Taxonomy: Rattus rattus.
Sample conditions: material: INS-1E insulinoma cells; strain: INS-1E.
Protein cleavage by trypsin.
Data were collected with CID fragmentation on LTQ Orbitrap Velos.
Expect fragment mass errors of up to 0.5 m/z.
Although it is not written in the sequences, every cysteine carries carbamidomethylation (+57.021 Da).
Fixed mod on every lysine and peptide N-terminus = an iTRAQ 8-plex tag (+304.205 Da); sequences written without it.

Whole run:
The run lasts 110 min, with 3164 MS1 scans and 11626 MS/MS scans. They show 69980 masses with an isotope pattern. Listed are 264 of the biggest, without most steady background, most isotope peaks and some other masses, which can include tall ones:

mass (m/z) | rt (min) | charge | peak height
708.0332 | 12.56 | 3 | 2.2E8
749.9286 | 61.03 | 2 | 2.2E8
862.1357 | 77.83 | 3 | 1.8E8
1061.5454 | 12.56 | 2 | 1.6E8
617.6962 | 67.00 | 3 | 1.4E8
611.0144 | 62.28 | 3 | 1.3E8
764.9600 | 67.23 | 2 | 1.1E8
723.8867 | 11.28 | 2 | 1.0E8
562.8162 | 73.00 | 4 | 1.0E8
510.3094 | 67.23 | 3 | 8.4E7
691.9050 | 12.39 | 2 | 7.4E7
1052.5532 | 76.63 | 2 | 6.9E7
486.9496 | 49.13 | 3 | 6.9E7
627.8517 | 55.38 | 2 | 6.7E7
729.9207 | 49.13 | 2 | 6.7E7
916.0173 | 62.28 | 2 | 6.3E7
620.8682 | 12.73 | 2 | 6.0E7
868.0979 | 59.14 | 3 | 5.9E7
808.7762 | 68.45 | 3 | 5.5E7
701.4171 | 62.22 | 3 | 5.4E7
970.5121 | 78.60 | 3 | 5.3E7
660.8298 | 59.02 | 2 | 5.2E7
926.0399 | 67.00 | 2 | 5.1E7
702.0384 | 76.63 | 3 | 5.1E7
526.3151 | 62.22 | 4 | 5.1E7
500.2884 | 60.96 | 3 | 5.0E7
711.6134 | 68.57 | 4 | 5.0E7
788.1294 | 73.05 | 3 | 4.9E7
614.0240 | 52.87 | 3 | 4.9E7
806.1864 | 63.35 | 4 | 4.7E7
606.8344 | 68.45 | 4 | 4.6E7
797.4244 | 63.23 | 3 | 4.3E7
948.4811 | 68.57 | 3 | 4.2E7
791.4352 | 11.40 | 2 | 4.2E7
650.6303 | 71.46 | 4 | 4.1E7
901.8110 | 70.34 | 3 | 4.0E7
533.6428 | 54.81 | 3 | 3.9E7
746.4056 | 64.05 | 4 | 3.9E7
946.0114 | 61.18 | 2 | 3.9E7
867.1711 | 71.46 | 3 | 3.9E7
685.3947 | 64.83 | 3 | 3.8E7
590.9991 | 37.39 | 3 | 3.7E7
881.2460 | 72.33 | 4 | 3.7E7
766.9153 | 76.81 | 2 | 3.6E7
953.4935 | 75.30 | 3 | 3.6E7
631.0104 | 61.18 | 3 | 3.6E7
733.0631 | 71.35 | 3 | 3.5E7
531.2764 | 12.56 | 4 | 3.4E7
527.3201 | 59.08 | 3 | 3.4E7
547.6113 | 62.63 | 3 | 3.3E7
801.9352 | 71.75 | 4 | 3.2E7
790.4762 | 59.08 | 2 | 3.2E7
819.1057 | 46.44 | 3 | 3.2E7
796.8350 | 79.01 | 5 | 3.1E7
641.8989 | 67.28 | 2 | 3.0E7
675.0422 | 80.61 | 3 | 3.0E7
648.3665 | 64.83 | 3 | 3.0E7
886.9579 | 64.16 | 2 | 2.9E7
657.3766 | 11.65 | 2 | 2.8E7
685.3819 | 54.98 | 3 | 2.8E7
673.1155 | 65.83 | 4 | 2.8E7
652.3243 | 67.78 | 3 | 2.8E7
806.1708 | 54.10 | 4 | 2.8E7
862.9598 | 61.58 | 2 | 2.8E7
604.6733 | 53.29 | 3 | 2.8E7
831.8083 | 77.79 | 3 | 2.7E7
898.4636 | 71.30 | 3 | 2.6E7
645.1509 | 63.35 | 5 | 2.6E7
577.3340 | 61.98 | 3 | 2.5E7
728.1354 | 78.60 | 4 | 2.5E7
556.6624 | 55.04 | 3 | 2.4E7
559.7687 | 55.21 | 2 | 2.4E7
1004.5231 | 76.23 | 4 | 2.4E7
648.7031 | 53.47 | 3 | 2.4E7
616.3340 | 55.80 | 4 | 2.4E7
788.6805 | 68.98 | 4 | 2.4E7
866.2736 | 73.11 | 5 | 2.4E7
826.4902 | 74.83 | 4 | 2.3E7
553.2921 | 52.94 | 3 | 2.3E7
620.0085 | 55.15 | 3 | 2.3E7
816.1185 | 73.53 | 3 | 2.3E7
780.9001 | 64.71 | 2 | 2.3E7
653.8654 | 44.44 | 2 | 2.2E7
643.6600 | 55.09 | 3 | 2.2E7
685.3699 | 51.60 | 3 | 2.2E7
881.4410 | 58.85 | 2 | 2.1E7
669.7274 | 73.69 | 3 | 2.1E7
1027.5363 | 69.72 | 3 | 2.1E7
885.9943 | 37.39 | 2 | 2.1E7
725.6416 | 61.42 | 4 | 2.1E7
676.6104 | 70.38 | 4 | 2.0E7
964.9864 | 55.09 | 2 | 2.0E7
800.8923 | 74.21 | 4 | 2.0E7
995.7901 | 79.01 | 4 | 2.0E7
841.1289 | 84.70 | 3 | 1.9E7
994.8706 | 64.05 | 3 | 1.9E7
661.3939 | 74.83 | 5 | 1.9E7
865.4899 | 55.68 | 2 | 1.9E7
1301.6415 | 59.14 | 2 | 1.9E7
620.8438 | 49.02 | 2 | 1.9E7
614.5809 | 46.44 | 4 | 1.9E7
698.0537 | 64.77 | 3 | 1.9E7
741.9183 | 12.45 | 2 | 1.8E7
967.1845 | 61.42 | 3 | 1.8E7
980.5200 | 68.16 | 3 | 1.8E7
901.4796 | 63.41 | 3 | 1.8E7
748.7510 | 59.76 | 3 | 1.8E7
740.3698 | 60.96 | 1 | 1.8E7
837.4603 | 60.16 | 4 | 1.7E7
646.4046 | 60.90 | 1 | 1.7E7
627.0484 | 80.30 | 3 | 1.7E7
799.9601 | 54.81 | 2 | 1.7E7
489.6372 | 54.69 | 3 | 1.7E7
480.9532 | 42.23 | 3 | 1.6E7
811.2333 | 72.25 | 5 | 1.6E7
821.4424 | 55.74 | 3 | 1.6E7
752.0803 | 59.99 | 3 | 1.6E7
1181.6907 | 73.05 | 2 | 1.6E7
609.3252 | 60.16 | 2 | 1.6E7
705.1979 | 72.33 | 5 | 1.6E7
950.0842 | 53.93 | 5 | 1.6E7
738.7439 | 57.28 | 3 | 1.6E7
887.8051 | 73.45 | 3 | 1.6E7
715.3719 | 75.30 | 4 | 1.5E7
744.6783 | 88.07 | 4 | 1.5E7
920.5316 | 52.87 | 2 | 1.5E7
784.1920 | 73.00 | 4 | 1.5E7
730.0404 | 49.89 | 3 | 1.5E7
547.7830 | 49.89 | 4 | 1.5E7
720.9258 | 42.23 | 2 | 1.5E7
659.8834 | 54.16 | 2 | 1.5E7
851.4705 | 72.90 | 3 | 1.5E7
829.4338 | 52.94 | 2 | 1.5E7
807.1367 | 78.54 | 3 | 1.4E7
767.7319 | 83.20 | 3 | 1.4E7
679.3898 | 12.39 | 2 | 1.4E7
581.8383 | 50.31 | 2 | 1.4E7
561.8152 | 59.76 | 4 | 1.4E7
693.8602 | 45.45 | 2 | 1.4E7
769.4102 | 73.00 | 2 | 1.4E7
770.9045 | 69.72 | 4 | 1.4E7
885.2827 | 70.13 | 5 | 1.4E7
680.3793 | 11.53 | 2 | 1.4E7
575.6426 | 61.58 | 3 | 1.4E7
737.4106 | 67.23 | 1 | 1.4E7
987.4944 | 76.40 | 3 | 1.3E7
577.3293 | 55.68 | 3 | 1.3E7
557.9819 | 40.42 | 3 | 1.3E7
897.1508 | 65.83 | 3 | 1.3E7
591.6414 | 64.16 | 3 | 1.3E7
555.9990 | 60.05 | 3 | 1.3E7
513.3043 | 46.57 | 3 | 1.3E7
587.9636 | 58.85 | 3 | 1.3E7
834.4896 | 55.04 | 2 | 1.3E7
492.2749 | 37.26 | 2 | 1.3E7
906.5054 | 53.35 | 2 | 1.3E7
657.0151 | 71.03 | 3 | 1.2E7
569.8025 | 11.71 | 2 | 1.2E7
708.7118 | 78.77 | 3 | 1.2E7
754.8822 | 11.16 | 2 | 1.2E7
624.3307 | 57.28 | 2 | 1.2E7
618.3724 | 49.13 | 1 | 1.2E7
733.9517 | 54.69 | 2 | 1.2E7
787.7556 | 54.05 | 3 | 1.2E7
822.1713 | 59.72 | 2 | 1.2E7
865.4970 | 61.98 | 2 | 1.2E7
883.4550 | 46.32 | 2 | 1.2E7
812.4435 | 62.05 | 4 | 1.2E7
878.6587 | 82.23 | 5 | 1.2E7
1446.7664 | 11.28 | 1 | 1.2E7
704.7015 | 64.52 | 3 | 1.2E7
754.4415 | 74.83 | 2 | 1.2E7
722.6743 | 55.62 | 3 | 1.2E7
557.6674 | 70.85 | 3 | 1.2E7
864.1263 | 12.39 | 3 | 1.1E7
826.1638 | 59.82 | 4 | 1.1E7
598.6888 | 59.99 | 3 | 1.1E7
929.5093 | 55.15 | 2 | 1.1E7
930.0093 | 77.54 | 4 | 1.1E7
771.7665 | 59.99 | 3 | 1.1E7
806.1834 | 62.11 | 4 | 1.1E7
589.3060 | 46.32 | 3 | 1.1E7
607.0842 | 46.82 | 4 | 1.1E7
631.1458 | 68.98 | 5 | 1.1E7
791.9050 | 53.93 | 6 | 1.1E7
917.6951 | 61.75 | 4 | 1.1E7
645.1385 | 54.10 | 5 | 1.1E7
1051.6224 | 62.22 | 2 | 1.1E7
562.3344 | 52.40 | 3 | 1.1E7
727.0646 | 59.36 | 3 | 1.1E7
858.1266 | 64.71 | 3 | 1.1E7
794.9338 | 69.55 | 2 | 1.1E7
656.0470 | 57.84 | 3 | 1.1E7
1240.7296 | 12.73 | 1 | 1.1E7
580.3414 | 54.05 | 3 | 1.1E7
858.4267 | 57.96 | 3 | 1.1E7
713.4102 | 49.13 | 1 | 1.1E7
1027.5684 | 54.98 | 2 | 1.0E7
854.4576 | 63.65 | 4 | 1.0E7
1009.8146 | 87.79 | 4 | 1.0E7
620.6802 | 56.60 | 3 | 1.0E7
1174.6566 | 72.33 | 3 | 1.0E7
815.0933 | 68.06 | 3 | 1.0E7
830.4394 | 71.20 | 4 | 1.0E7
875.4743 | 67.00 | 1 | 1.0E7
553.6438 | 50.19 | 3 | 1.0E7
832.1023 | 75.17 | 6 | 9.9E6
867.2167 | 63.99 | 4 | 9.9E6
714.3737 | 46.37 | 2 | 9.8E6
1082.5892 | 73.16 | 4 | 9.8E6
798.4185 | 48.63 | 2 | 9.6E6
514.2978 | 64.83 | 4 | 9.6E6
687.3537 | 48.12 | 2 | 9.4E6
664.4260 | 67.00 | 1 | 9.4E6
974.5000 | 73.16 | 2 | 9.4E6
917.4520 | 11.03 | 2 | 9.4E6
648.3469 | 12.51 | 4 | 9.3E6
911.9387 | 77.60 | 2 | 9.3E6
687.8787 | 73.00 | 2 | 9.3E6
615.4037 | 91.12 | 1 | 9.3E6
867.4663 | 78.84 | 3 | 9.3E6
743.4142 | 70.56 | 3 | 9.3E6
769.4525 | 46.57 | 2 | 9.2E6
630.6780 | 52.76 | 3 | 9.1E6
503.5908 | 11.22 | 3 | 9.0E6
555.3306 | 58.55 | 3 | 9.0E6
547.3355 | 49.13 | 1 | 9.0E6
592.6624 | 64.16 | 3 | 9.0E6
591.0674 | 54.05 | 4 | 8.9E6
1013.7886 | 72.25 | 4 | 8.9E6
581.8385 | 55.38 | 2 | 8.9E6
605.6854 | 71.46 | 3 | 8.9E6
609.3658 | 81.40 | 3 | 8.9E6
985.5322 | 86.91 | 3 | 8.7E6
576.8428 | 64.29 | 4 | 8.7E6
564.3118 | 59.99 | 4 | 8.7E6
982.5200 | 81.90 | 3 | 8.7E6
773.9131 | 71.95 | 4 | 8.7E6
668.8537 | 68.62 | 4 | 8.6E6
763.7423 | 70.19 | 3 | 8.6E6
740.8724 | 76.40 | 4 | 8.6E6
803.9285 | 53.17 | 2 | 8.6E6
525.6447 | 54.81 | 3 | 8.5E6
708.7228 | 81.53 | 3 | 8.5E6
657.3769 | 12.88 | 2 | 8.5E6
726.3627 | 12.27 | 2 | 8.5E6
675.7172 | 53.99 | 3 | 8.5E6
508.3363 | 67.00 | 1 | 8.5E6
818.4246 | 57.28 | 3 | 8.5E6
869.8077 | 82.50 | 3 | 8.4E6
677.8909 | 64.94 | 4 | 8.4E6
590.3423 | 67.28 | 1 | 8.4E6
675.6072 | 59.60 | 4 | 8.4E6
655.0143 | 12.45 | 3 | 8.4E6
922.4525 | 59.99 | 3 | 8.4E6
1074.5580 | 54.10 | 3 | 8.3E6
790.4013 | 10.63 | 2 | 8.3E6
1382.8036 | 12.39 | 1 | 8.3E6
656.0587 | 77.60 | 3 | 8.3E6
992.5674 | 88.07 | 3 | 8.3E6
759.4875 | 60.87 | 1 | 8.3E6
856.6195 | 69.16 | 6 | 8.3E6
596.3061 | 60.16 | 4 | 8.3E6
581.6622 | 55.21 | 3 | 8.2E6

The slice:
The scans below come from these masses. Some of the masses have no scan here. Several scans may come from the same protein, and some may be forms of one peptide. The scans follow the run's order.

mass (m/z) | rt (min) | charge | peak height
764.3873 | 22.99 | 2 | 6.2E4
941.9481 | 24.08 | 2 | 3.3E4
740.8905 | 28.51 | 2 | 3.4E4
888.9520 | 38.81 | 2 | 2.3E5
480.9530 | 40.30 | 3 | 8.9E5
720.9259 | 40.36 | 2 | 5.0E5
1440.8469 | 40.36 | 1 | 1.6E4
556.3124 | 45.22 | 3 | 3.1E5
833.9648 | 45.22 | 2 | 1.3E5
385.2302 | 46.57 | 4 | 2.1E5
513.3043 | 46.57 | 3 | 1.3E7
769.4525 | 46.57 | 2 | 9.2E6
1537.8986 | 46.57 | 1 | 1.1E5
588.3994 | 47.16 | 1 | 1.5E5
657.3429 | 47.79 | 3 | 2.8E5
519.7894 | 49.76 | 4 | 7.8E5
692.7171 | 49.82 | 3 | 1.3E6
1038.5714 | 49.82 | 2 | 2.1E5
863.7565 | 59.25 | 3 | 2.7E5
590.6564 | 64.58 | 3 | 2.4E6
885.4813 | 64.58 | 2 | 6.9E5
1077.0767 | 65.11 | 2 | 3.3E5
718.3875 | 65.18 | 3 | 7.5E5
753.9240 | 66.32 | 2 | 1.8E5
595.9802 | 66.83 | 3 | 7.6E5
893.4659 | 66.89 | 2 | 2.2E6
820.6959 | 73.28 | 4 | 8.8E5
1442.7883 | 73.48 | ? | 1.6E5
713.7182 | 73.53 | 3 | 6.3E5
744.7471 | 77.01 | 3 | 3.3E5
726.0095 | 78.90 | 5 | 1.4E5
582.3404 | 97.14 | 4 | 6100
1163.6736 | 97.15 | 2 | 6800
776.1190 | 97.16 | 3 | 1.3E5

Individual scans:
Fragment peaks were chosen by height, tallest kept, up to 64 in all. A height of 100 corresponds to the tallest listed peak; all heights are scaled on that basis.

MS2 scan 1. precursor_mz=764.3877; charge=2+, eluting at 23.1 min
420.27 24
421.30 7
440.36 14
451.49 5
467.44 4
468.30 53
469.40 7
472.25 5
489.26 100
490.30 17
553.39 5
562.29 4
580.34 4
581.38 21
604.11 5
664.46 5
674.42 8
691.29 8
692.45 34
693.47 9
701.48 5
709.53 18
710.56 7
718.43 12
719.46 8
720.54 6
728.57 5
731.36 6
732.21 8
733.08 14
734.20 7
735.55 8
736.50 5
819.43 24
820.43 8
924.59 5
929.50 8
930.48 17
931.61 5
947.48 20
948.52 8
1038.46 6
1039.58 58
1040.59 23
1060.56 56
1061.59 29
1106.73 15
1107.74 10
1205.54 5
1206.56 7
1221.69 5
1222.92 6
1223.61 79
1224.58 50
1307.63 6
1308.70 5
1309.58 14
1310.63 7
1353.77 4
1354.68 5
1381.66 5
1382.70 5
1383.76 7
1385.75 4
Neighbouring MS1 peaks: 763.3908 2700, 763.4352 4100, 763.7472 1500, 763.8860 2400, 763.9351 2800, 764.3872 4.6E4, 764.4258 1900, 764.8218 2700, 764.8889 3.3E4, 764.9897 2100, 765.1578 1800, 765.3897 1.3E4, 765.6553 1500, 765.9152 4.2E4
Peak assignments:
mz,ion
440.36,a1
468.30,b1
469.40,b1 M+1
472.25,y5-NH3
489.26,y5
490.30,y5 M+1
553.39,a2
581.38,b2
692.45,b3-NH3
693.47,b3-NH3 M+1
709.53,b3
710.56,b3 M+1
718.43,y7
819.43,y8
820.43,y8 M+1
924.59,b5
929.50,y9-H2O
930.48,y9-NH3
931.61,y9-NH3 M+1
947.48,y9
948.52,y9 M+1
1039.58,b6
1040.59,b6 M+1
1060.56,y10
1061.59,y10 M+1
1206.56,b9-H2O
1353.77,b10
Putative peptide: YLQTNDGAGER
Match confidence: 0.99
Source protein: EMAP like 6 (Eml6, A0ABK0LRF1, Rattus norvegicus)

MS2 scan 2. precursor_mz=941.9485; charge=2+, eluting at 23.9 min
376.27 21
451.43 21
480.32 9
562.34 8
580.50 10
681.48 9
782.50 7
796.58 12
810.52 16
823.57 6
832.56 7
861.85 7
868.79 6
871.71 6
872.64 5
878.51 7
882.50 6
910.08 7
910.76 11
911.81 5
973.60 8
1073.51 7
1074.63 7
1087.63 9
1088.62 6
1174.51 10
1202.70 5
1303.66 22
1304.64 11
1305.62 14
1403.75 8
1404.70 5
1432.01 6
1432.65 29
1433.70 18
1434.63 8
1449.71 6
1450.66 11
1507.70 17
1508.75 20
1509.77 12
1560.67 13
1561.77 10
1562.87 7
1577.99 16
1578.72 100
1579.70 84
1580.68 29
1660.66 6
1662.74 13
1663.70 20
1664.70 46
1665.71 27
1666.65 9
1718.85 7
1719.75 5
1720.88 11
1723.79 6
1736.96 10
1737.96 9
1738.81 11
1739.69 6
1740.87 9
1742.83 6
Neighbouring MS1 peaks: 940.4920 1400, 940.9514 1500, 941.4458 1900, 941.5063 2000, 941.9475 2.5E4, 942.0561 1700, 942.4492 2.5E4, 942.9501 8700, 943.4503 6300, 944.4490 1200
Peak assignments: none
Putative peptide: unidentified

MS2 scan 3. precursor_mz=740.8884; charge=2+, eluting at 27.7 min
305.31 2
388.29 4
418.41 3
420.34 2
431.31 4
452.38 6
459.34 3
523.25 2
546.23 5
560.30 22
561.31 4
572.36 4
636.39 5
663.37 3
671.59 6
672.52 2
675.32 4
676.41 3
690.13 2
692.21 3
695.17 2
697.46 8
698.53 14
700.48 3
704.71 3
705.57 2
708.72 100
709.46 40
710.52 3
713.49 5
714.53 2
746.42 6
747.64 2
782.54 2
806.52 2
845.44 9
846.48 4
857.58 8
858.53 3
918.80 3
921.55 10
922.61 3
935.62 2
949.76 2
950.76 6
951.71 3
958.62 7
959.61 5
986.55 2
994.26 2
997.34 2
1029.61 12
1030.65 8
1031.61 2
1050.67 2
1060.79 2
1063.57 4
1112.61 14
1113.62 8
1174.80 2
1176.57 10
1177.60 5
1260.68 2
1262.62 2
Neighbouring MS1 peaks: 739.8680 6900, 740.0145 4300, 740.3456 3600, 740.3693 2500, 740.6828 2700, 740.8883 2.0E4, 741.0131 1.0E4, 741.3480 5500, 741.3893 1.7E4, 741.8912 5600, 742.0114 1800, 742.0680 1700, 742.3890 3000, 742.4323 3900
Peak assignments:
mz,ion
431.31,y3
452.38,b1
523.25,b2
560.30,y4
561.31,y4 M+1
636.39,b3
675.32,y5
746.42,y6
806.52,b5
845.44,y7
846.48,y7 M+1
921.55,b6
922.61,b6 M+1
958.62,y8
959.61,y8 M+1
1029.61,y9
1030.65,y9 M+1
1050.67,b7
Putative peptide: M[+15.9949]ALVADEQQR
Match confidence: 0.99
Source protein: AT-rich interactive domain-containing protein 3 (Arid3a, B5DEX9, Rattus norvegicus)

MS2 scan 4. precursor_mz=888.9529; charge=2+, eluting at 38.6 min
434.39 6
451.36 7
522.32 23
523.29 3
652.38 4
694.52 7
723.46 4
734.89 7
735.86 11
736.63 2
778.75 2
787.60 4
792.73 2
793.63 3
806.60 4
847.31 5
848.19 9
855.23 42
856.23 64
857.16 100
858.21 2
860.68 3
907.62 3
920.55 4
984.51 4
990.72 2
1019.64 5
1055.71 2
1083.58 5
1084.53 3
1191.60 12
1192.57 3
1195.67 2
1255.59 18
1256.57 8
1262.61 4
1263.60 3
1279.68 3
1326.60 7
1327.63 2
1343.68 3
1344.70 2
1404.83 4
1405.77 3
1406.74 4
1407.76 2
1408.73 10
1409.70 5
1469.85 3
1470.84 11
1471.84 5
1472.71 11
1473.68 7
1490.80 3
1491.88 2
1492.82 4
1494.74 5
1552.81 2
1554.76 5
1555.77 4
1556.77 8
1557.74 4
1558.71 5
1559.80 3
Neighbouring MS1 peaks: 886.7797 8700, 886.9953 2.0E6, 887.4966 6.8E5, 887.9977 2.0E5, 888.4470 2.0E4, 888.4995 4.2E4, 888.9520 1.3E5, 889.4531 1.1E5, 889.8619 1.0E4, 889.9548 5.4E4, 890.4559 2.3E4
Peak assignments:
mz,ion
451.36,y1
522.32,y2
523.29,y2 M+1
652.38,b2
694.52,y4
723.46,b3
793.63,y5
907.62,y6
984.51,b5
1083.58,b6
1084.53,b6 M+1
1255.59,b8
1256.57,b8 M+1
1326.60,b9
1327.63,b9 M+1
1343.68,y9
1344.70,y9 M+1
Putative peptide: EW[+31.9898]AM[+15.9949]NVGDAK
Match confidence: 0.40
Also possible: something unlisted (0.60)
Source protein: Catechol O-methyltransferase (Comt, P22734, Rattus norvegicus), if the peptide is right

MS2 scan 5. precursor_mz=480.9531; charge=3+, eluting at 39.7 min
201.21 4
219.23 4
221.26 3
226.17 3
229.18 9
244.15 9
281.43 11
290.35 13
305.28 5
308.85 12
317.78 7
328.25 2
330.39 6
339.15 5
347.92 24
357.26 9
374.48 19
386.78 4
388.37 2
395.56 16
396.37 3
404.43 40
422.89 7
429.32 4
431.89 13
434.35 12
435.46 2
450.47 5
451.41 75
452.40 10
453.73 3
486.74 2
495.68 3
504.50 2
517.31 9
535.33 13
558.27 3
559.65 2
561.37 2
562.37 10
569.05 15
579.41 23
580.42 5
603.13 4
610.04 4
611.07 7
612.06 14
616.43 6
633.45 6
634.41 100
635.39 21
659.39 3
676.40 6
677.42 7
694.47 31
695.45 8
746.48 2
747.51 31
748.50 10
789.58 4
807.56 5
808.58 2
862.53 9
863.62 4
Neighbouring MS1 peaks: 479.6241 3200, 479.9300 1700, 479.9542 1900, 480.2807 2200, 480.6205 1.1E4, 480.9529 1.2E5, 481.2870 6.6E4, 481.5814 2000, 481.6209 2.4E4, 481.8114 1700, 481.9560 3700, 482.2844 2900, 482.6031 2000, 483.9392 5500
Peak assignments:
mz,ion
290.35,y2^2+
347.92,y3^2+
374.48,b4^2+
404.43,y4^2+
431.89,b5^2+
434.35,b1
435.46,b1 M+1
451.41,y1
452.40,y1 M+1
517.31,b2-H2O
535.33,b2
561.37,y2-H2O
562.37,y2-NH3
579.41,y2
580.42,y2 M+1
616.43,b3-H2O
634.41,b3
635.39,b3 M+1
676.40,y3-H2O
677.42,y3-NH3
694.47,y3
695.45,y3 M+1
747.51,b4
748.50,b4 M+1
807.56,y4
808.58,y4 M+1
862.53,b5
863.62,b5 M+1
Putative peptide: ETVLDQK
Match confidence: 0.99
Source protein: Microtubule-associated protein 1A (Map1a, P34926, Rattus norvegicus)

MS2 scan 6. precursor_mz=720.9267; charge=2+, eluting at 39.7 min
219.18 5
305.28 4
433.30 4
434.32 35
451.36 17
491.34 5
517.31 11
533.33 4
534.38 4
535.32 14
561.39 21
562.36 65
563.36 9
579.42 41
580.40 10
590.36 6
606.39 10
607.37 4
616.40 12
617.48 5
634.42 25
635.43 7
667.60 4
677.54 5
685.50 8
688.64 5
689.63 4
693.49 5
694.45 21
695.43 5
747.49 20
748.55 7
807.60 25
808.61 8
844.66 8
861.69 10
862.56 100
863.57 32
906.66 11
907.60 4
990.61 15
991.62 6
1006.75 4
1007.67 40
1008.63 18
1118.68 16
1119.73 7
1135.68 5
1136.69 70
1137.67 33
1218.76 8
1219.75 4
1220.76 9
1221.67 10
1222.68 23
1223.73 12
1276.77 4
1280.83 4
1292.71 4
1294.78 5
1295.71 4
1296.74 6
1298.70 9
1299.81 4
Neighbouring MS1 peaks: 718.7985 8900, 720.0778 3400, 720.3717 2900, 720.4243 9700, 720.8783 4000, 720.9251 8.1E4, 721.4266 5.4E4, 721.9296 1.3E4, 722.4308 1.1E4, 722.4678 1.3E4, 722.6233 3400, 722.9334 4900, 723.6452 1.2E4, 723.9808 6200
The same neutral mass as scan 5, at another charge and at about the same time. The peaks in common include scan 5's b2, b3, b4, b5, y1, y2, y3 and y4.
Peak assignments:
mz,ion
433.30,y1-H2O
434.32,b1
451.36,y1
517.31,b2-H2O
535.32,b2
561.39,y2-H2O
562.36,y2-NH3
563.36,y2-NH3 M+1
579.42,y2
580.40,y2 M+1
606.39,a3
616.40,b3-H2O
617.48,b3-H2O M+1
634.42,b3
635.43,b3 M+1
694.45,y3
695.43,y3 M+1
747.49,b4
748.55,b4 M+1
807.60,y4
808.61,y4 M+1
844.66,b5-H2O
862.56,b5
863.57,b5 M+1
906.66,y5
907.60,y5 M+1
990.61,b6
991.62,b6 M+1
1007.67,y6
1008.63,y6 M+1
Putative peptide: ETVLDQK
Match confidence: 0.99
Source protein: Microtubule-associated protein 1A (Map1a, P34926, Rattus norvegicus)

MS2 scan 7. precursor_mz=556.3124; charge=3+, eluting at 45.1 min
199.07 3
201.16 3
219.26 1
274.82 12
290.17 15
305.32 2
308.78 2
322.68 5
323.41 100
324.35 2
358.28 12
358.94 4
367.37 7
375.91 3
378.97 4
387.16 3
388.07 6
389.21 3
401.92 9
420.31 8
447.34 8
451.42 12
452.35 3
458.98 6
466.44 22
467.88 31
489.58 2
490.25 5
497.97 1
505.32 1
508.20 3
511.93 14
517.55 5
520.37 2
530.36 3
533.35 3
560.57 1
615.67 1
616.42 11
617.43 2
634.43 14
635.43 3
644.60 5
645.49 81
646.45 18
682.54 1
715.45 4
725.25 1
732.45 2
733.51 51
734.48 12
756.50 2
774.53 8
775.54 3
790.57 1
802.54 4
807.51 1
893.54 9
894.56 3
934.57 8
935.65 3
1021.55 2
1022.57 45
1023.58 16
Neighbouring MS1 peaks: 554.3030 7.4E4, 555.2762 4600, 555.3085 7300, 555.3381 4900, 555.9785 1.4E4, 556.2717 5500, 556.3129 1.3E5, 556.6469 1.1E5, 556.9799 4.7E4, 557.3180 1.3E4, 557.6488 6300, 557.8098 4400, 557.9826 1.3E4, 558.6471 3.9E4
Peak assignments:
mz,ion
274.82,y2^2+
323.41,y3^2+
358.28,b4-H2O^2+
367.37,b4^2+
420.31,b1
447.34,b5^2+
451.42,y1
452.35,y1 M+1
467.88,y5^2+
511.93,b6^2+
517.55,y6^2+
533.35,b2
616.42,b3-H2O
617.43,b3-H2O M+1
634.43,b3
635.43,b3 M+1
645.49,y3
646.45,y3 M+1
715.45,b4-H2O
733.51,b4
734.48,b4 M+1
756.50,y4-H2O
774.53,y4
775.54,y4 M+1
893.54,b5
894.56,b5 M+1
934.57,y5
935.65,y5 M+1
1022.57,b6
1023.58,b6 M+1
Putative peptide: DLTVCEPPK
Match confidence: 0.80
Also possible: DITVCEPPK (0.20)
The I/L forms fit the peaks equally well.
Source protein: LSM14A mRNA processing body assembly factor (Lsm14a, A0A0G2JUK2, Rattus norvegicus)

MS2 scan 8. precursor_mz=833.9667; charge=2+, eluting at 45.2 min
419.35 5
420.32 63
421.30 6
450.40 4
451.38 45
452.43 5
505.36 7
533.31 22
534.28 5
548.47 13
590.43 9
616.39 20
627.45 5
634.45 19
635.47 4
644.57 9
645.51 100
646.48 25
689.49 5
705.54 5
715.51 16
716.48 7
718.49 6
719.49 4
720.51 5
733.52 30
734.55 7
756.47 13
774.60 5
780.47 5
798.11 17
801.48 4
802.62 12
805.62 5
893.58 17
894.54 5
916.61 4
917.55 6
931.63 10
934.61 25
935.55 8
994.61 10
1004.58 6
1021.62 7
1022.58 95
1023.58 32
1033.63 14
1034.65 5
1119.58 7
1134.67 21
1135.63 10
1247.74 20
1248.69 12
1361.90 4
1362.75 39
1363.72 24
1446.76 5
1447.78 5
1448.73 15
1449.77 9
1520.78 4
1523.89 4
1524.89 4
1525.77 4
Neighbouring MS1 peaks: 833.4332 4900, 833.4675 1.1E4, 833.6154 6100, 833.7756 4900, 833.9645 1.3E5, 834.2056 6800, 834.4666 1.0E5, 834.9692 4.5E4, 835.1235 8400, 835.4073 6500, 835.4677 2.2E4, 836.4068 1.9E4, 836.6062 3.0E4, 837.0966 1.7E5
Peak assignments:
mz,ion
420.32,b1
421.30,b1 M+1
451.38,y1
452.43,y1 M+1
505.36,a2
533.31,b2
534.28,b2 M+1
548.47,y2
616.39,b3-H2O
627.45,y3-H2O
634.45,b3
635.47,b3 M+1
645.51,y3
646.48,y3 M+1
705.54,a4
715.51,b4-H2O
716.48,b4-H2O M+1
733.52,b4
734.55,b4 M+1
756.47,y4-H2O
774.60,y4
893.58,b5
894.54,b5 M+1
916.61,y5-H2O
917.55,y5-NH3
934.61,y5
935.55,y5 M+1
994.61,a6
1004.58,b6-H2O
1022.58,b6
1023.58,b6 M+1
1033.63,y6
1034.65,y6 M+1
1119.58,b7
1134.67,y7
1135.63,y7 M+1
1247.74,y8
1248.69,y8 M+1
Putative peptide: DLTVCEPPK
Match confidence: 0.80
Also possible: DITVCEPPK (0.20)
The I/L forms fit the peaks equally well.
Source protein: LSM14A mRNA processing body assembly factor (Lsm14a, A0A0G2JUK2, Rattus norvegicus)

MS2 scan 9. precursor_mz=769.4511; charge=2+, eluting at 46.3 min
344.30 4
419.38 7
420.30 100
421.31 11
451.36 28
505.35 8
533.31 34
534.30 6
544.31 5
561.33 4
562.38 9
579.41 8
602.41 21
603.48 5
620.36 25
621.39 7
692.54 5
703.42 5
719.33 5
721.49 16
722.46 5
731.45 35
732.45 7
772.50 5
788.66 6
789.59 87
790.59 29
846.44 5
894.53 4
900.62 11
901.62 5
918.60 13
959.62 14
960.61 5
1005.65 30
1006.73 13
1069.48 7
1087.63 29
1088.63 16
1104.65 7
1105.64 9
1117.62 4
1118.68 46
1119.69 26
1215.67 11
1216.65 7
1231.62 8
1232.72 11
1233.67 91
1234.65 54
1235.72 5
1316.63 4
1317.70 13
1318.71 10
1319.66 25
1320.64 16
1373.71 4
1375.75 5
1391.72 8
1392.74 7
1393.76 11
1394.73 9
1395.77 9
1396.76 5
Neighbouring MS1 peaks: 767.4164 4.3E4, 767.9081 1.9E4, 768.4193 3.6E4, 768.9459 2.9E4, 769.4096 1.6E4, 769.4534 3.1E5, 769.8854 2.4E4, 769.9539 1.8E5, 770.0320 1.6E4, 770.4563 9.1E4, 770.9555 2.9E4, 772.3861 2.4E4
Peak assignments:
mz,ion
420.30,b1
421.31,b1 M+1
451.36,y1
505.35,a2
533.31,b2
534.30,b2 M+1
561.33,y2-H2O
562.38,y2-NH3
579.41,y2
602.41,b3-H2O
603.48,b3-H2O M+1
620.36,b3
621.39,b3 M+1
692.54,y3
721.49,a4
731.45,b4-H2O
772.50,y4-NH3
789.59,y4
790.59,y4 M+1
846.44,b5
900.62,y5-H2O
918.60,y5
959.62,b6
960.61,b6 M+1
1005.65,y6
1006.73,y6 M+1
1087.63,b7
1088.63,b7 M+1
1118.68,y7
1119.69,y7 M+1
Putative peptide: DLSEPLQK
Match confidence: 0.99
Source protein: Bcl2-like 13 (Bcl2l13, A0A8I6ABQ2, Rattus norvegicus)

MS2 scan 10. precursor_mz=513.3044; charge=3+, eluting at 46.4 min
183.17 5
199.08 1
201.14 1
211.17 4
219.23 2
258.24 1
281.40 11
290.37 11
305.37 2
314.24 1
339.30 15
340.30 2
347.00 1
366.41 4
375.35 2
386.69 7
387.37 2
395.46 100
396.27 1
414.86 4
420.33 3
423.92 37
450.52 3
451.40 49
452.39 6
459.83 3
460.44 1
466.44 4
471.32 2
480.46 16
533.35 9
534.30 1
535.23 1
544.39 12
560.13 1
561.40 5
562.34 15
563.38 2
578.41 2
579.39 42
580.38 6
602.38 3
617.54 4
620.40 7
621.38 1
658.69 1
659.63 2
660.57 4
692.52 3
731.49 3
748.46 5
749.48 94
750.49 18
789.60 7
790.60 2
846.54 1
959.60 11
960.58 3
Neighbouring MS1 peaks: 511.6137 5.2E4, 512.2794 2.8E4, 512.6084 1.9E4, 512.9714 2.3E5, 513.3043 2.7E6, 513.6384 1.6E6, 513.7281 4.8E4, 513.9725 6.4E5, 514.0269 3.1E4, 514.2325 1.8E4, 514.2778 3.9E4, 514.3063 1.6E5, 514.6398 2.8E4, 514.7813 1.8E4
The same neutral mass as scan 9, at another charge and at about the same time. Shared peaks include that scan's b2, b3, b5, b6, y1, y2, y3 and y4.
Peak assignments:
mz,ion
290.37,y2^2+
366.41,b4-H2O^2+
395.46,y4^2+
414.86,b5-H2O^2+
420.33,b1
423.92,b5^2+
451.40,y1
452.39,y1 M+1
459.83,y5^2+
480.46,b6^2+
533.35,b2
534.30,b2 M+1
544.39,b7^2+
561.40,y2-H2O
562.34,y2-NH3
563.38,y2-NH3 M+1
579.39,y2
580.38,y2 M+1
602.38,b3-H2O
620.40,b3
621.38,b3 M+1
692.52,y3
731.49,b4-H2O
749.48,b4
750.49,b4 M+1
789.60,y4
790.60,y4 M+1
846.54,b5
959.60,b6
960.58,b6 M+1
Putative peptide: DLSEPLQK
Match confidence: 0.99
Source protein: Bcl2-like 13 (Bcl2l13, A0A8I6ABQ2, Rattus norvegicus)

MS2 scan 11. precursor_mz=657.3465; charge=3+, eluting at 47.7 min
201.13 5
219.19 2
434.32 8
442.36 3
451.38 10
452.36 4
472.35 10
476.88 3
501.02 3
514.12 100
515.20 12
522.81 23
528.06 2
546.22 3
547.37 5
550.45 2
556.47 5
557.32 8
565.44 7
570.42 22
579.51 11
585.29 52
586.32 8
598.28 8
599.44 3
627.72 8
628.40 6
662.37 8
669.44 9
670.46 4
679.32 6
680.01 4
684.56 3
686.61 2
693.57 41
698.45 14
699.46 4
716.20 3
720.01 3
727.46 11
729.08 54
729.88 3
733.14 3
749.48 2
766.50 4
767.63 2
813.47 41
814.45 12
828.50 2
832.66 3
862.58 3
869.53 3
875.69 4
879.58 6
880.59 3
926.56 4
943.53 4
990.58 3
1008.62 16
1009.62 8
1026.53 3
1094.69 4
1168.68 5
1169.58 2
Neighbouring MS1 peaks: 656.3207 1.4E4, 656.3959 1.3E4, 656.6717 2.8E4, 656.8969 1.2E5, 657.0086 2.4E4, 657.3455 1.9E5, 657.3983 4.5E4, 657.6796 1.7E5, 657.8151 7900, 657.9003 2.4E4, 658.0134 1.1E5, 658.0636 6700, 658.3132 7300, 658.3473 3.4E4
Peak assignments:
mz,ion
442.36,b1
472.35,b6^2+
522.81,b7^2+
557.32,b2
570.42,b8-H2O^2+
579.51,b8^2+
585.29,y5
586.32,y5 M+1
627.72,b9-H2O^2+
628.40,b3
693.57,b10^2+
698.45,y6
727.46,b4
729.08,b11^2+
813.47,y7
814.45,y7 M+1
828.50,b5
926.56,y8
943.53,b6
1026.53,b7-H2O
Putative peptide: HDAVTDTIDIAPNQR
Match confidence: 0.99
Source protein: Activin receptor type-1B (Acvr1b, P80202, Rattus norvegicus)

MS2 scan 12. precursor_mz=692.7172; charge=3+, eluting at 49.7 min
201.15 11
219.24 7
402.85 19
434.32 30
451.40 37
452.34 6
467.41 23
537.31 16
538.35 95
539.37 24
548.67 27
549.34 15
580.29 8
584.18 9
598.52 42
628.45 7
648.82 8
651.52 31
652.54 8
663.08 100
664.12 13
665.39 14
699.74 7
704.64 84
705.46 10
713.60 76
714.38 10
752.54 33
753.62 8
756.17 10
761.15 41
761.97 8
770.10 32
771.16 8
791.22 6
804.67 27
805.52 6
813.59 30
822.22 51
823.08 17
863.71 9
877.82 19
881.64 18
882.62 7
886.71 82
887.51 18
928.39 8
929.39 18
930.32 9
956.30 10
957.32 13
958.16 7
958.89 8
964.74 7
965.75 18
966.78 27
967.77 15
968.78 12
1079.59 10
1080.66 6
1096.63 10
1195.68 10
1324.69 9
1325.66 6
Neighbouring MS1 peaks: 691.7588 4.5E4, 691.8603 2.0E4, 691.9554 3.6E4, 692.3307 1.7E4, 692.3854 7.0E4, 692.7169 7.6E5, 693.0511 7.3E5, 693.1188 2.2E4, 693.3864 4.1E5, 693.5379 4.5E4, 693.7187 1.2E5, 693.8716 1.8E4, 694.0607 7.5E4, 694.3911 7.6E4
Peak assignments:
mz,ion
402.85,b4^2+
434.32,b1
451.40,y1
452.34,y1 M+1
467.41,b5^2+
538.35,y2
539.37,y2 M+1
548.67,y11^3+ or b6^2+
598.52,b7^2+
651.52,y3
652.54,y3 M+1
663.08,b8^2+
704.64,b9-H2O^2+
713.60,b9^2+
752.54,y4
753.62,y4 M+1
761.15,b10-H2O^2+
770.10,b10^2+
804.67,b11-H2O^2+ or b4
822.22,y11^2+
881.64,y5
882.62,y5 M+1
1079.59,b6-NH3
1080.66,b6-NH3 M+1
1096.63,b6
1195.68,b7
1324.69,b8
1325.66,b8 M+1
Putative peptide: EVRDEYVETLSK
Match confidence: 0.99
Source protein: Vacuolar protein sorting-associated protein 52 homolog (Vps52, O55166, Rattus norvegicus)

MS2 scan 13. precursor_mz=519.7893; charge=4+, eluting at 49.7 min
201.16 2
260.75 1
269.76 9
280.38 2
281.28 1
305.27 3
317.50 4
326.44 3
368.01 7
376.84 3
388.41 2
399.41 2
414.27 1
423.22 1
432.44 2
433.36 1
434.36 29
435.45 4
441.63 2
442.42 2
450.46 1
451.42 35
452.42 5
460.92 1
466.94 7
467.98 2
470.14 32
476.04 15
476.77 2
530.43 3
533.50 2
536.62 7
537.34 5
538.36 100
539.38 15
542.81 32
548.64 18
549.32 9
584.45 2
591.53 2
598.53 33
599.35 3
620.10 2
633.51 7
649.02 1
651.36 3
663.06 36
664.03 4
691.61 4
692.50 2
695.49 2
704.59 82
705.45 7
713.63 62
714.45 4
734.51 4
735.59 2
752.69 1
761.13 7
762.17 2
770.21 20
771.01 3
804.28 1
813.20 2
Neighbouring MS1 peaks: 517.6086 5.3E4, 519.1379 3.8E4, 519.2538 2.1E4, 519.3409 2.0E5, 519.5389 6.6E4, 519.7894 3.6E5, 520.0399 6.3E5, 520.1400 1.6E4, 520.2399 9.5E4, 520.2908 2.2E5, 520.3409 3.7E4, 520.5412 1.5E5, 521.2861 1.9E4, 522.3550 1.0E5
The same neutral mass as scan 12, at another charge and at about the same time. The peaks in common include scan 12's b1, b7^2+, b8^2+, b9^2+, b10^2+, y1, y2 and y3.
Peak assignments:
mz,ion
269.76,y2^2+
326.44,y3^2+
376.84,y4^2+
434.36,b1
435.45,b1 M+1
451.42,y1
452.42,y1 M+1
538.36,y2
539.38,y2 M+1
548.64,y11^3+ or b6^2+
598.53,b7^2+
633.51,y3-H2O
651.36,y3
663.06,b8^2+
704.59,b9-H2O^2+
713.63,b9^2+
734.51,y4-H2O
735.59,y4-H2O M+1
770.21,b10^2+
Putative peptide: EVRDEYVETLSK
Match confidence: 0.99
Source protein: Vacuolar protein sorting-associated protein 52 homolog (Vps52, O55166, Rattus norvegicus)

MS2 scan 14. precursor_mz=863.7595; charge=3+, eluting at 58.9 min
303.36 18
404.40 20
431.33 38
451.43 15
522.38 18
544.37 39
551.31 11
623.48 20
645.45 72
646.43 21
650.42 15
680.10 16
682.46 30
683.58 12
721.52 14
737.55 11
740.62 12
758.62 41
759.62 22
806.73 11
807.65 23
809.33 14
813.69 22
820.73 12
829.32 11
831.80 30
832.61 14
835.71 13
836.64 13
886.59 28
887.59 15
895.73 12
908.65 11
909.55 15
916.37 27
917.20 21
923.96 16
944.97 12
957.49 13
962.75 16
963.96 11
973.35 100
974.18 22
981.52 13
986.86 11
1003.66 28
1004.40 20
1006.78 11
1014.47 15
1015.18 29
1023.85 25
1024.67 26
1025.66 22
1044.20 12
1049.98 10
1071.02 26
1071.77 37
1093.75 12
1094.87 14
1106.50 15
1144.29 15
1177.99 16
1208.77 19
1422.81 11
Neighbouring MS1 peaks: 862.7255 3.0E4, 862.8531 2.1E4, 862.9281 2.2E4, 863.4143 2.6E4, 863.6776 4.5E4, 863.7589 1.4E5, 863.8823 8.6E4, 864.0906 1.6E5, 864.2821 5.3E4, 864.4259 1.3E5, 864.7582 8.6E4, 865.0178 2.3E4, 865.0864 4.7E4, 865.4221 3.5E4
Peak assignments: none
Putative peptide: unidentified

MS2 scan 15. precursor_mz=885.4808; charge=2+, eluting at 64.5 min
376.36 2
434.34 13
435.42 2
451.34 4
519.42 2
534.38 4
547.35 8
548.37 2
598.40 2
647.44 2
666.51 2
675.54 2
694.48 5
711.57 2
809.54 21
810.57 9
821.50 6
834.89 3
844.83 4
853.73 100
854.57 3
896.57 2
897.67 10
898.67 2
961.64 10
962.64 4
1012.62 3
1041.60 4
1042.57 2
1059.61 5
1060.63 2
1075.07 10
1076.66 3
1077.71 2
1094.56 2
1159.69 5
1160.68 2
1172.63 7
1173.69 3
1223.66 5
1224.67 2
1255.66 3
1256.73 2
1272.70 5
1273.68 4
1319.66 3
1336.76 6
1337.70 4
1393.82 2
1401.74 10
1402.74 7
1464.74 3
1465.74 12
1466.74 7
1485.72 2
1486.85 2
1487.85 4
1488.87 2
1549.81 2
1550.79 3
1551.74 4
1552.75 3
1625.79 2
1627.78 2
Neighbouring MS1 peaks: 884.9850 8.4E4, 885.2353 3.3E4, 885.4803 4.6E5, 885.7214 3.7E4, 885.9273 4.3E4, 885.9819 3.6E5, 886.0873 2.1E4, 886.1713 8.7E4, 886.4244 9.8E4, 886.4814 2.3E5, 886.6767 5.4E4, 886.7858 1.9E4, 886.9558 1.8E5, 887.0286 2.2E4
Peak assignments:
mz,ion
434.34,b1
435.42,b1 M+1
451.34,y1
519.42,a2
547.35,b2
548.37,b2 M+1
598.40,y2
666.51,a3
711.57,y3
809.54,b4
810.57,b4 M+1
896.57,b5
961.64,y5
962.64,y5 M+1
1041.60,b6-H2O
1076.66,y6
1077.71,y6 M+1
1172.63,b7
1173.69,b7 M+1
1223.66,y7
1224.67,y7 M+1
1336.76,y8
1337.70,y8 M+1
Putative peptide: EIFDSYIM[+15.9949]K
Match confidence: 0.99
Source protein: Beta-adrenergic receptor kinase 1 (Grk2, P26817, Rattus norvegicus)

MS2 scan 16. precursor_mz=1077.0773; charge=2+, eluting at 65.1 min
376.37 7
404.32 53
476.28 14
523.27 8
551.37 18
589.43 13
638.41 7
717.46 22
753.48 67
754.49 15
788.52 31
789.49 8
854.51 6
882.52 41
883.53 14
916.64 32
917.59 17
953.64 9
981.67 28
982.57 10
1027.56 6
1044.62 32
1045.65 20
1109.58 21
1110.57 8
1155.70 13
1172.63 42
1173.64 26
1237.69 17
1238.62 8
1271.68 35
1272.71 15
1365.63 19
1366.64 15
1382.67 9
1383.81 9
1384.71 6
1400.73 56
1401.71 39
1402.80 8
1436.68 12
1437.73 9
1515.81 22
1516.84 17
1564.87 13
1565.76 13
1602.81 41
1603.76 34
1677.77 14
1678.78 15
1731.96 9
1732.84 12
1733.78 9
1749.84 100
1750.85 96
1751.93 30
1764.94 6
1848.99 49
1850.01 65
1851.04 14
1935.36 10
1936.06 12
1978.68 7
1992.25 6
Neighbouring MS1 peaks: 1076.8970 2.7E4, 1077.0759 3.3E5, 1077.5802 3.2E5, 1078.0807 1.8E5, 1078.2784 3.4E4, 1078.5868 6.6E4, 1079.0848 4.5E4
Peak assignments:
mz,ion
376.37,a1
404.32,b1
476.28,y4
551.37,b2
589.43,y5
638.41,b3
717.46,y6
753.48,b4
754.49,b4 M+1
788.52,y7
789.49,y7 M+1
854.51,a5
882.52,b5
883.53,b5 M+1
916.64,y8
917.59,y8 M+1
953.64,a6
981.67,b6
982.57,b6 M+1
1027.56,y9-NH3
1044.62,y9
1045.65,y9 M+1
1109.58,b7
1110.57,b7 M+1
1155.70,y10-NH3
1172.63,y10
1173.64,y10 M+1
1237.69,b8
1238.62,b8 M+1
1271.68,y11
1272.71,y11 M+1
1365.63,b9
1366.64,b9 M+1
1400.73,y12
1401.71,y12 M+1
1436.68,b10
1437.73,b10 M+1
1515.81,y13
1516.84,y13 M+1
1564.87,b11
1565.76,b11 M+1
1602.81,y14
1603.76,y14 M+1
1677.77,b12
1678.78,b12 M+1
1731.96,y15-H2O
1732.84,y15-NH3
1733.78,y15-NH3 M+1
1749.84,y15
1750.85,y15 M+1
1764.94,b13
1848.99,b14-NH3
1850.01,b14-NH3 M+1
Putative peptide: VFSDEVQQQAQLSTIR
Match confidence: 0.99
Source protein: Eukaryotic translation initiation factor 3 subunit L (Eif3l, A0A8I5ZLD0, Rattus norvegicus)

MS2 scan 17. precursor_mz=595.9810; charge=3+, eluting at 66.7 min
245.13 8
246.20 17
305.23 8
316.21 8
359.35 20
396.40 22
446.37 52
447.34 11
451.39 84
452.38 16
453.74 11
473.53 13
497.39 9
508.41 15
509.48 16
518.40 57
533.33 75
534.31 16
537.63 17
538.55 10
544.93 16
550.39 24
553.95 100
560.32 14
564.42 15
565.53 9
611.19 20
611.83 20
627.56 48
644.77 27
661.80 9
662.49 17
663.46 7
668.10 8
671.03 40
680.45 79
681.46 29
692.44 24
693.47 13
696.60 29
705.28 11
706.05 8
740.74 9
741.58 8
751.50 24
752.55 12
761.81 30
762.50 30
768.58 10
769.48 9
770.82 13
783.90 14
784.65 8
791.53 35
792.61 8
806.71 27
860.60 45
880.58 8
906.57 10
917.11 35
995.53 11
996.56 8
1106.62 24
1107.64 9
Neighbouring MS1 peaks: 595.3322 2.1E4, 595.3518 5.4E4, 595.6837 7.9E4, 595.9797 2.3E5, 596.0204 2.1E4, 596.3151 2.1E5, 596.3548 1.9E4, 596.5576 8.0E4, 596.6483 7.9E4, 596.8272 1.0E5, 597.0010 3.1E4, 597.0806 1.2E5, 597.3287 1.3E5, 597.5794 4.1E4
Peak assignments:
mz,ion
246.20,y2
359.35,y3
446.37,y4
447.34,y4 M+1
451.39,a2
509.48,b7-H2O^2+
518.40,b7^2+
533.33,y5
534.31,y5 M+1
544.93,b8-H2O^2+
550.39,a3
553.95,b8^2+
627.56,b9^2+
671.03,b10^2+
680.45,y6
681.46,y6 M+1
692.44,b4
693.47,b4 M+1
751.50,y7
752.55,y7 M+1
791.53,b5
792.61,b5 M+1
806.71,b13^2+
880.58,y8
906.57,b6
995.53,y9
996.56,y9 M+1
1106.62,b8
1107.64,b8 M+1
Putative peptide: SSVNVDEAFSSLAR
Match confidence: 0.99
Source protein: Ras-related protein Rab-13 (Rab13, P35286, Rattus norvegicus)

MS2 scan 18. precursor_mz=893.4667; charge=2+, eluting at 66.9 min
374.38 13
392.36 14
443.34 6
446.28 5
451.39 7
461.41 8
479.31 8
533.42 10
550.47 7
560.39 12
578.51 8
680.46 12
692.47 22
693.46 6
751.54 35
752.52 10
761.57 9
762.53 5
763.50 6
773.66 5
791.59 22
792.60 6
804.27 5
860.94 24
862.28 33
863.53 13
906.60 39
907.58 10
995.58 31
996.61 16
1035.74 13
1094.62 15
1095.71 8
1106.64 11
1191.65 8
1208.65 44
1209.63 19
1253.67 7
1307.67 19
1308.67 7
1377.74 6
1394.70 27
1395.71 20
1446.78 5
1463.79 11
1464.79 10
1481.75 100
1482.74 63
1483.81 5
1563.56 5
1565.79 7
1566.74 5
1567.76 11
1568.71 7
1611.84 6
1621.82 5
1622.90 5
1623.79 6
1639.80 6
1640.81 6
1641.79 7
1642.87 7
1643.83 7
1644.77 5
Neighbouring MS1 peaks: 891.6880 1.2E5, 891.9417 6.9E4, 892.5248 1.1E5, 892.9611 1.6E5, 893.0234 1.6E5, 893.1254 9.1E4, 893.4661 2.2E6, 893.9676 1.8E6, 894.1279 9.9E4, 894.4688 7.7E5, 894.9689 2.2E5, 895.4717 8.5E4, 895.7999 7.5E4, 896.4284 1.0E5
The same neutral mass as scan 17, in a different charge state and at about the same time. Recurring here: that scan's b5, b6, b8, y4, y5, y6, y7 and y9.
Peak assignments:
mz,ion
392.36,b1
446.28,y4
451.39,a2
461.41,b2-H2O
479.31,b2
533.42,y5
550.47,a3
560.39,b3-H2O
578.51,b3
680.46,y6
692.47,b4
693.46,b4 M+1
751.54,y7
752.52,y7 M+1
763.50,a5
773.66,b5-H2O
791.59,b5
792.60,b5 M+1
906.60,b6
907.58,b6 M+1
995.58,y9
996.61,y9 M+1
1035.74,b7
1094.62,y10
1095.71,y10 M+1
1106.64,b8
1191.65,y11-NH3
1208.65,y11
1209.63,y11 M+1
1253.67,b9
1307.67,y12
1308.67,y12 M+1
1377.74,y13-NH3
1394.70,y13
1395.71,y13 M+1
1611.84,b13
Putative peptide: SSVNVDEAFSSLAR
Match confidence: 0.99
Source protein: Ras-related protein Rab-13 (Rab13, P35286, Rattus norvegicus)

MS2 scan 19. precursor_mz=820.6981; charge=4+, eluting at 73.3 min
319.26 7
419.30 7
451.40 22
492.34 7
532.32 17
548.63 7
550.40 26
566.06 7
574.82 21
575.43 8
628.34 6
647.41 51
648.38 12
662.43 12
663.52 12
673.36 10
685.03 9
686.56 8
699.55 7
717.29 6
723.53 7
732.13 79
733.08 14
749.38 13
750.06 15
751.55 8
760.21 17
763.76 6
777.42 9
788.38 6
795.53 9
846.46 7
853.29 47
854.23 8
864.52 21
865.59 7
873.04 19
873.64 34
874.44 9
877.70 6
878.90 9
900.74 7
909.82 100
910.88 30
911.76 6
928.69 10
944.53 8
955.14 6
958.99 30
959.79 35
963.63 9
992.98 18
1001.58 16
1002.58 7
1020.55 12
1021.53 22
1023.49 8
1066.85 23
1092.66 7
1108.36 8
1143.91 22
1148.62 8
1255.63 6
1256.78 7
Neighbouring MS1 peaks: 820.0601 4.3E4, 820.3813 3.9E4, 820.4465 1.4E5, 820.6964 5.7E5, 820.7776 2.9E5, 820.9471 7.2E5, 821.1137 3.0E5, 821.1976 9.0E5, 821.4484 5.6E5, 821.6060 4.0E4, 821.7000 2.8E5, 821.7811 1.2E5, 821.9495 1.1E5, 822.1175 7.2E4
Peak assignments:
mz,ion
419.30,b1
451.40,y1
532.32,b2
548.63,y4^2+
550.40,y2
574.82,b7^2+
647.41,b3
648.38,b3 M+1
663.52,y3
686.56,y6^2+
732.13,b10^2+
760.21,y7^2+
788.38,b11^2+
795.53,y8^2+
853.29,y9^2+
873.64,b5
900.74,y10-H2O^2+
909.82,y10^2+
955.14,b14^2+
958.99,y11^2+
1001.58,b6
1002.58,b6 M+1
1023.49,y12^2+
1066.85,y13^2+
1148.62,b7
Putative peptide: NLDPEQM[+15.9949]SQVLDAM[+15.9949]FEKLVK
Match confidence: 0.99
Source protein: cAMP-dependent protein kinase type II-beta regulatory subunit (Prkar2b, P12369, Rattus norvegicus)

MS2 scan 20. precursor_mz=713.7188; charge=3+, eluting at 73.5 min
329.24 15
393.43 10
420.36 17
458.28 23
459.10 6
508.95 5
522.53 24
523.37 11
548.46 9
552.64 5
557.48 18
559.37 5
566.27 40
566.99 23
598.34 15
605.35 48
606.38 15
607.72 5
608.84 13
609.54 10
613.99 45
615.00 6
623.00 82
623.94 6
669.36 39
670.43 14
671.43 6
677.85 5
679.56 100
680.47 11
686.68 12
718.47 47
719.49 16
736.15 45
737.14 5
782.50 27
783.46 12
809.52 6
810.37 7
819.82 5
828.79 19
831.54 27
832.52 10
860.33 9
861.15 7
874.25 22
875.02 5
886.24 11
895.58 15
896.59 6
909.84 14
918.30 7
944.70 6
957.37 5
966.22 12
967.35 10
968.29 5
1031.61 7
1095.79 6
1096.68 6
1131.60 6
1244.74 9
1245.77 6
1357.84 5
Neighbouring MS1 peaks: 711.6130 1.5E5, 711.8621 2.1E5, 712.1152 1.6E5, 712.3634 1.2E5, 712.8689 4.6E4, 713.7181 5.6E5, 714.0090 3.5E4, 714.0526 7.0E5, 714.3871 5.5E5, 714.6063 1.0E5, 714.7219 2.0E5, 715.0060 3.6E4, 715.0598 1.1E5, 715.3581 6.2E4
Peak assignments:
mz,ion
393.43,y3
420.36,b1
458.28,b5^2+
548.46,a2 or y9^2+
557.48,b7-H2O^2+
559.37,b2-NH3
566.27,b7^2+
613.99,b8-H2O^2+
623.00,b8^2+
669.36,y5
670.43,y5 M+1
679.56,b9^2+
736.15,b10^2+
782.50,y6
783.46,y6 M+1
809.52,b11^2+
874.25,b12^2+
895.58,y7
896.59,y7 M+1
909.84,b13^2+
1095.79,y9
1131.60,b7
1244.74,b8
1245.77,b8 M+1
1357.84,b9
Putative peptide: DRPIEESLLLFEAM[+15.9949]R
Match confidence: 0.99
Source protein: Glutamine--tRNA ligase (Qars1, Q66H61, Rattus norvegicus)

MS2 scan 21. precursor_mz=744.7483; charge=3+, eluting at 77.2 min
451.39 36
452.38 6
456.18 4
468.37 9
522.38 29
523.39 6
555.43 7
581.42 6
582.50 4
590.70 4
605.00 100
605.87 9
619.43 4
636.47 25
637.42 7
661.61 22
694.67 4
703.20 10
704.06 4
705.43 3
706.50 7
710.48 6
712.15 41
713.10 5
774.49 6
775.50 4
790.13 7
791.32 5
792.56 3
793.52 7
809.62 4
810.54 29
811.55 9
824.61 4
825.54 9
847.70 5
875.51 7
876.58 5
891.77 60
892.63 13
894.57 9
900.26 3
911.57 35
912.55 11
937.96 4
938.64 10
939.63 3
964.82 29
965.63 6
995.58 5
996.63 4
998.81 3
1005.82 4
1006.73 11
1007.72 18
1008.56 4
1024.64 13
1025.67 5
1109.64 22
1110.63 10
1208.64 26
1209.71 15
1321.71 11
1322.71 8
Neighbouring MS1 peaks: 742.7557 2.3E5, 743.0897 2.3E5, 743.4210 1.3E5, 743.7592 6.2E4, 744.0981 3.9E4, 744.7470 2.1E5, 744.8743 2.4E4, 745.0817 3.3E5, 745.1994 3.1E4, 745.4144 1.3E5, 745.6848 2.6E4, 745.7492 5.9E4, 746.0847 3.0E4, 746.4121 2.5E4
Peak assignments:
mz,ion
451.39,y1
452.38,y1 M+1
468.37,b1
522.38,y2
523.39,y2 M+1
555.43,b7^2+
581.42,b2
605.00,b8^2+
636.47,y3
637.42,y3 M+1
661.61,b9^2+
703.20,b10-H2O^2+
705.43,y4-H2O
706.50,y4-NH3
710.48,b3
712.15,b10^2+
793.52,y5-NH3
810.54,y5
811.55,y5 M+1
825.54,b4
891.77,b14^2+
894.57,y6-NH3
911.57,y6
912.55,y6 M+1
938.64,b5
939.63,b5 M+1
995.58,b6
996.63,b6 M+1
1024.64,y7
1025.67,y7 M+1
1109.64,b7
1110.63,b7 M+1
1208.64,b8
1209.71,b8 M+1
1321.71,b9
1322.71,b9 M+1
Putative peptide: YLEDLGNVLTSSNAK
Match confidence: 0.99
Source protein: Acyl-CoA-binding domain-containing protein 5 (Acbd5, A0A8I6AH07, Rattus norvegicus)

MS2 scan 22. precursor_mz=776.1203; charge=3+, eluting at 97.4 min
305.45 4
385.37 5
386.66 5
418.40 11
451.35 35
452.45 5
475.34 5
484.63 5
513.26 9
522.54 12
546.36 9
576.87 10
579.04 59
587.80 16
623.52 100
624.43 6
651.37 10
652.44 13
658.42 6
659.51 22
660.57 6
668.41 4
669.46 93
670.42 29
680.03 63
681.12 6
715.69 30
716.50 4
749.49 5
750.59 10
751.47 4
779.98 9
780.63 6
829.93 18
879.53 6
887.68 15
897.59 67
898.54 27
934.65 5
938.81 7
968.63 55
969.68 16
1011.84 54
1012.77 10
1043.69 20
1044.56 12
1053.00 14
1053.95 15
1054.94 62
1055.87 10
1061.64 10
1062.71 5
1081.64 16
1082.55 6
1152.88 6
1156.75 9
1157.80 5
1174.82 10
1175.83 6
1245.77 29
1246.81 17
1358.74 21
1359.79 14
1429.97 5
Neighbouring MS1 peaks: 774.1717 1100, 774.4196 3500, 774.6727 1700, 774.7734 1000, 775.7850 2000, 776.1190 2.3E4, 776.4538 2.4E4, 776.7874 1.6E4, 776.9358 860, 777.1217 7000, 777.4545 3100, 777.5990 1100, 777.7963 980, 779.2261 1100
Peak assignments:
mz,ion
418.40,b1
576.87,b8^2+
579.04,y7-H2O^2+
587.80,y7^2+
623.52,y8^2+
668.41,b3
680.03,y9^2+
715.69,y10^2+
829.93,y12^2+
879.53,b5-H2O
897.59,b5
968.63,b6
969.68,b6 M+1
1081.64,b7
1082.55,b7 M+1
1152.88,b8
1174.82,y7
1175.83,y7 M+1
1245.77,y8
1246.81,y8 M+1
1358.74,y9
1359.79,y9 M+1
1429.97,y10
Putative peptide: LLHQTALAAFSDFKR
Match confidence: 0.98
Source protein: Family with sequence similarity 43, member B (Fam43b, A0ABK0LR17, Rattus norvegicus)

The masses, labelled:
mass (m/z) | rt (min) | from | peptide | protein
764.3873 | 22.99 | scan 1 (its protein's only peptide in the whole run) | YLQTNDGAGER | Eml6 (rests on one peptide)
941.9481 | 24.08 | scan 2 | unknown | -
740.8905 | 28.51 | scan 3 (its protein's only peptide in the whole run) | M[+15.9949]ALVADEQQR | Arid3a (rests on one peptide)
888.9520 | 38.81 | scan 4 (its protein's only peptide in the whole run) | EW[+31.9898]AM[+15.9949]NVGDAK (only a guess) | Comt, if the peptide is right (rests on one peptide)
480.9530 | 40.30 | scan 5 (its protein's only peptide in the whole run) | ETVLDQK | Map1a (rests on one peptide)
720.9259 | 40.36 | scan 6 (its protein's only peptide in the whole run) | ETVLDQK | Map1a (rests on one peptide)
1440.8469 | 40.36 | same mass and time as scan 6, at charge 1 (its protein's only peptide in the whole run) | ETVLDQK | Map1a (rests on one peptide)
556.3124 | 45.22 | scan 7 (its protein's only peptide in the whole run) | DLTVCEPPK (I or L uncertain) | Lsm14a (rests on one peptide)
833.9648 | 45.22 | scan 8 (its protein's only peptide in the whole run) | DLTVCEPPK (I or L uncertain) | Lsm14a (rests on one peptide)
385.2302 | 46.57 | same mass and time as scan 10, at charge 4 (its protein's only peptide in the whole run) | DLSEPLQK | Bcl2l13 (rests on one peptide)
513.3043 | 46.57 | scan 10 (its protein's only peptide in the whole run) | DLSEPLQK | Bcl2l13 (rests on one peptide)
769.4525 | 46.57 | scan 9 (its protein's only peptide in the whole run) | DLSEPLQK | Bcl2l13 (rests on one peptide)
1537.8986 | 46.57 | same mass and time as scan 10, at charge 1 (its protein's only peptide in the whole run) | DLSEPLQK | Bcl2l13 (rests on one peptide)
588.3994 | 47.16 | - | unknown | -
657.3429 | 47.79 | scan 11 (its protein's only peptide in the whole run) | HDAVTDTIDIAPNQR | Acvr1b (rests on one peptide)
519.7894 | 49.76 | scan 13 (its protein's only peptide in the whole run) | EVRDEYVETLSK | Vps52 (rests on one peptide)
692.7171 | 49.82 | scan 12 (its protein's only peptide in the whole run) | EVRDEYVETLSK | Vps52 (rests on one peptide)
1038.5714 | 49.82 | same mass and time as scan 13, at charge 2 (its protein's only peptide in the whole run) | EVRDEYVETLSK | Vps52 (rests on one peptide)
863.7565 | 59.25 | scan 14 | unknown | -
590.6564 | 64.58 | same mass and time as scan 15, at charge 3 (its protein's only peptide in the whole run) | EIFDSYIM[+15.9949]K | Grk2 (rests on one peptide)
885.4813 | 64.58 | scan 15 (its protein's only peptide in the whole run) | EIFDSYIM[+15.9949]K | Grk2 (rests on one peptide)
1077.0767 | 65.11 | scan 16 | VFSDEVQQQAQLSTIR | Eif3l
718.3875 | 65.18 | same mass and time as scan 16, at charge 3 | VFSDEVQQQAQLSTIR | Eif3l
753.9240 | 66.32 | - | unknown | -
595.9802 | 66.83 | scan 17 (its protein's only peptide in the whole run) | SSVNVDEAFSSLAR | Rab13 (rests on one peptide)
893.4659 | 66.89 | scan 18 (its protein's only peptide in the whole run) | SSVNVDEAFSSLAR | Rab13 (rests on one peptide)
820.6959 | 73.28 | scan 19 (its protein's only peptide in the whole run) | NLDPEQM[+15.9949]SQVLDAM[+15.9949]FEKLVK | Prkar2b (rests on one peptide)
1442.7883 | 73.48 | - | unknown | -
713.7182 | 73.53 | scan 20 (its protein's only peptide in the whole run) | DRPIEESLLLFEAM[+15.9949]R | Qars1 (rests on one peptide)
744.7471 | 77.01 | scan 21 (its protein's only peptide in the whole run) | YLEDLGNVLTSSNAK | Acbd5 (rests on one peptide)
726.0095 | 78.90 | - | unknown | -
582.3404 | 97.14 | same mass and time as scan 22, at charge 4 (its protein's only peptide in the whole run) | LLHQTALAAFSDFKR | Fam43b (rests on one peptide)
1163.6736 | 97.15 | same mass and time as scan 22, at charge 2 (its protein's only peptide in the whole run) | LLHQTALAAFSDFKR | Fam43b (rests on one peptide)
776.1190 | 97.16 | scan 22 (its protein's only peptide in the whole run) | LLHQTALAAFSDFKR | Fam43b (rests on one peptide)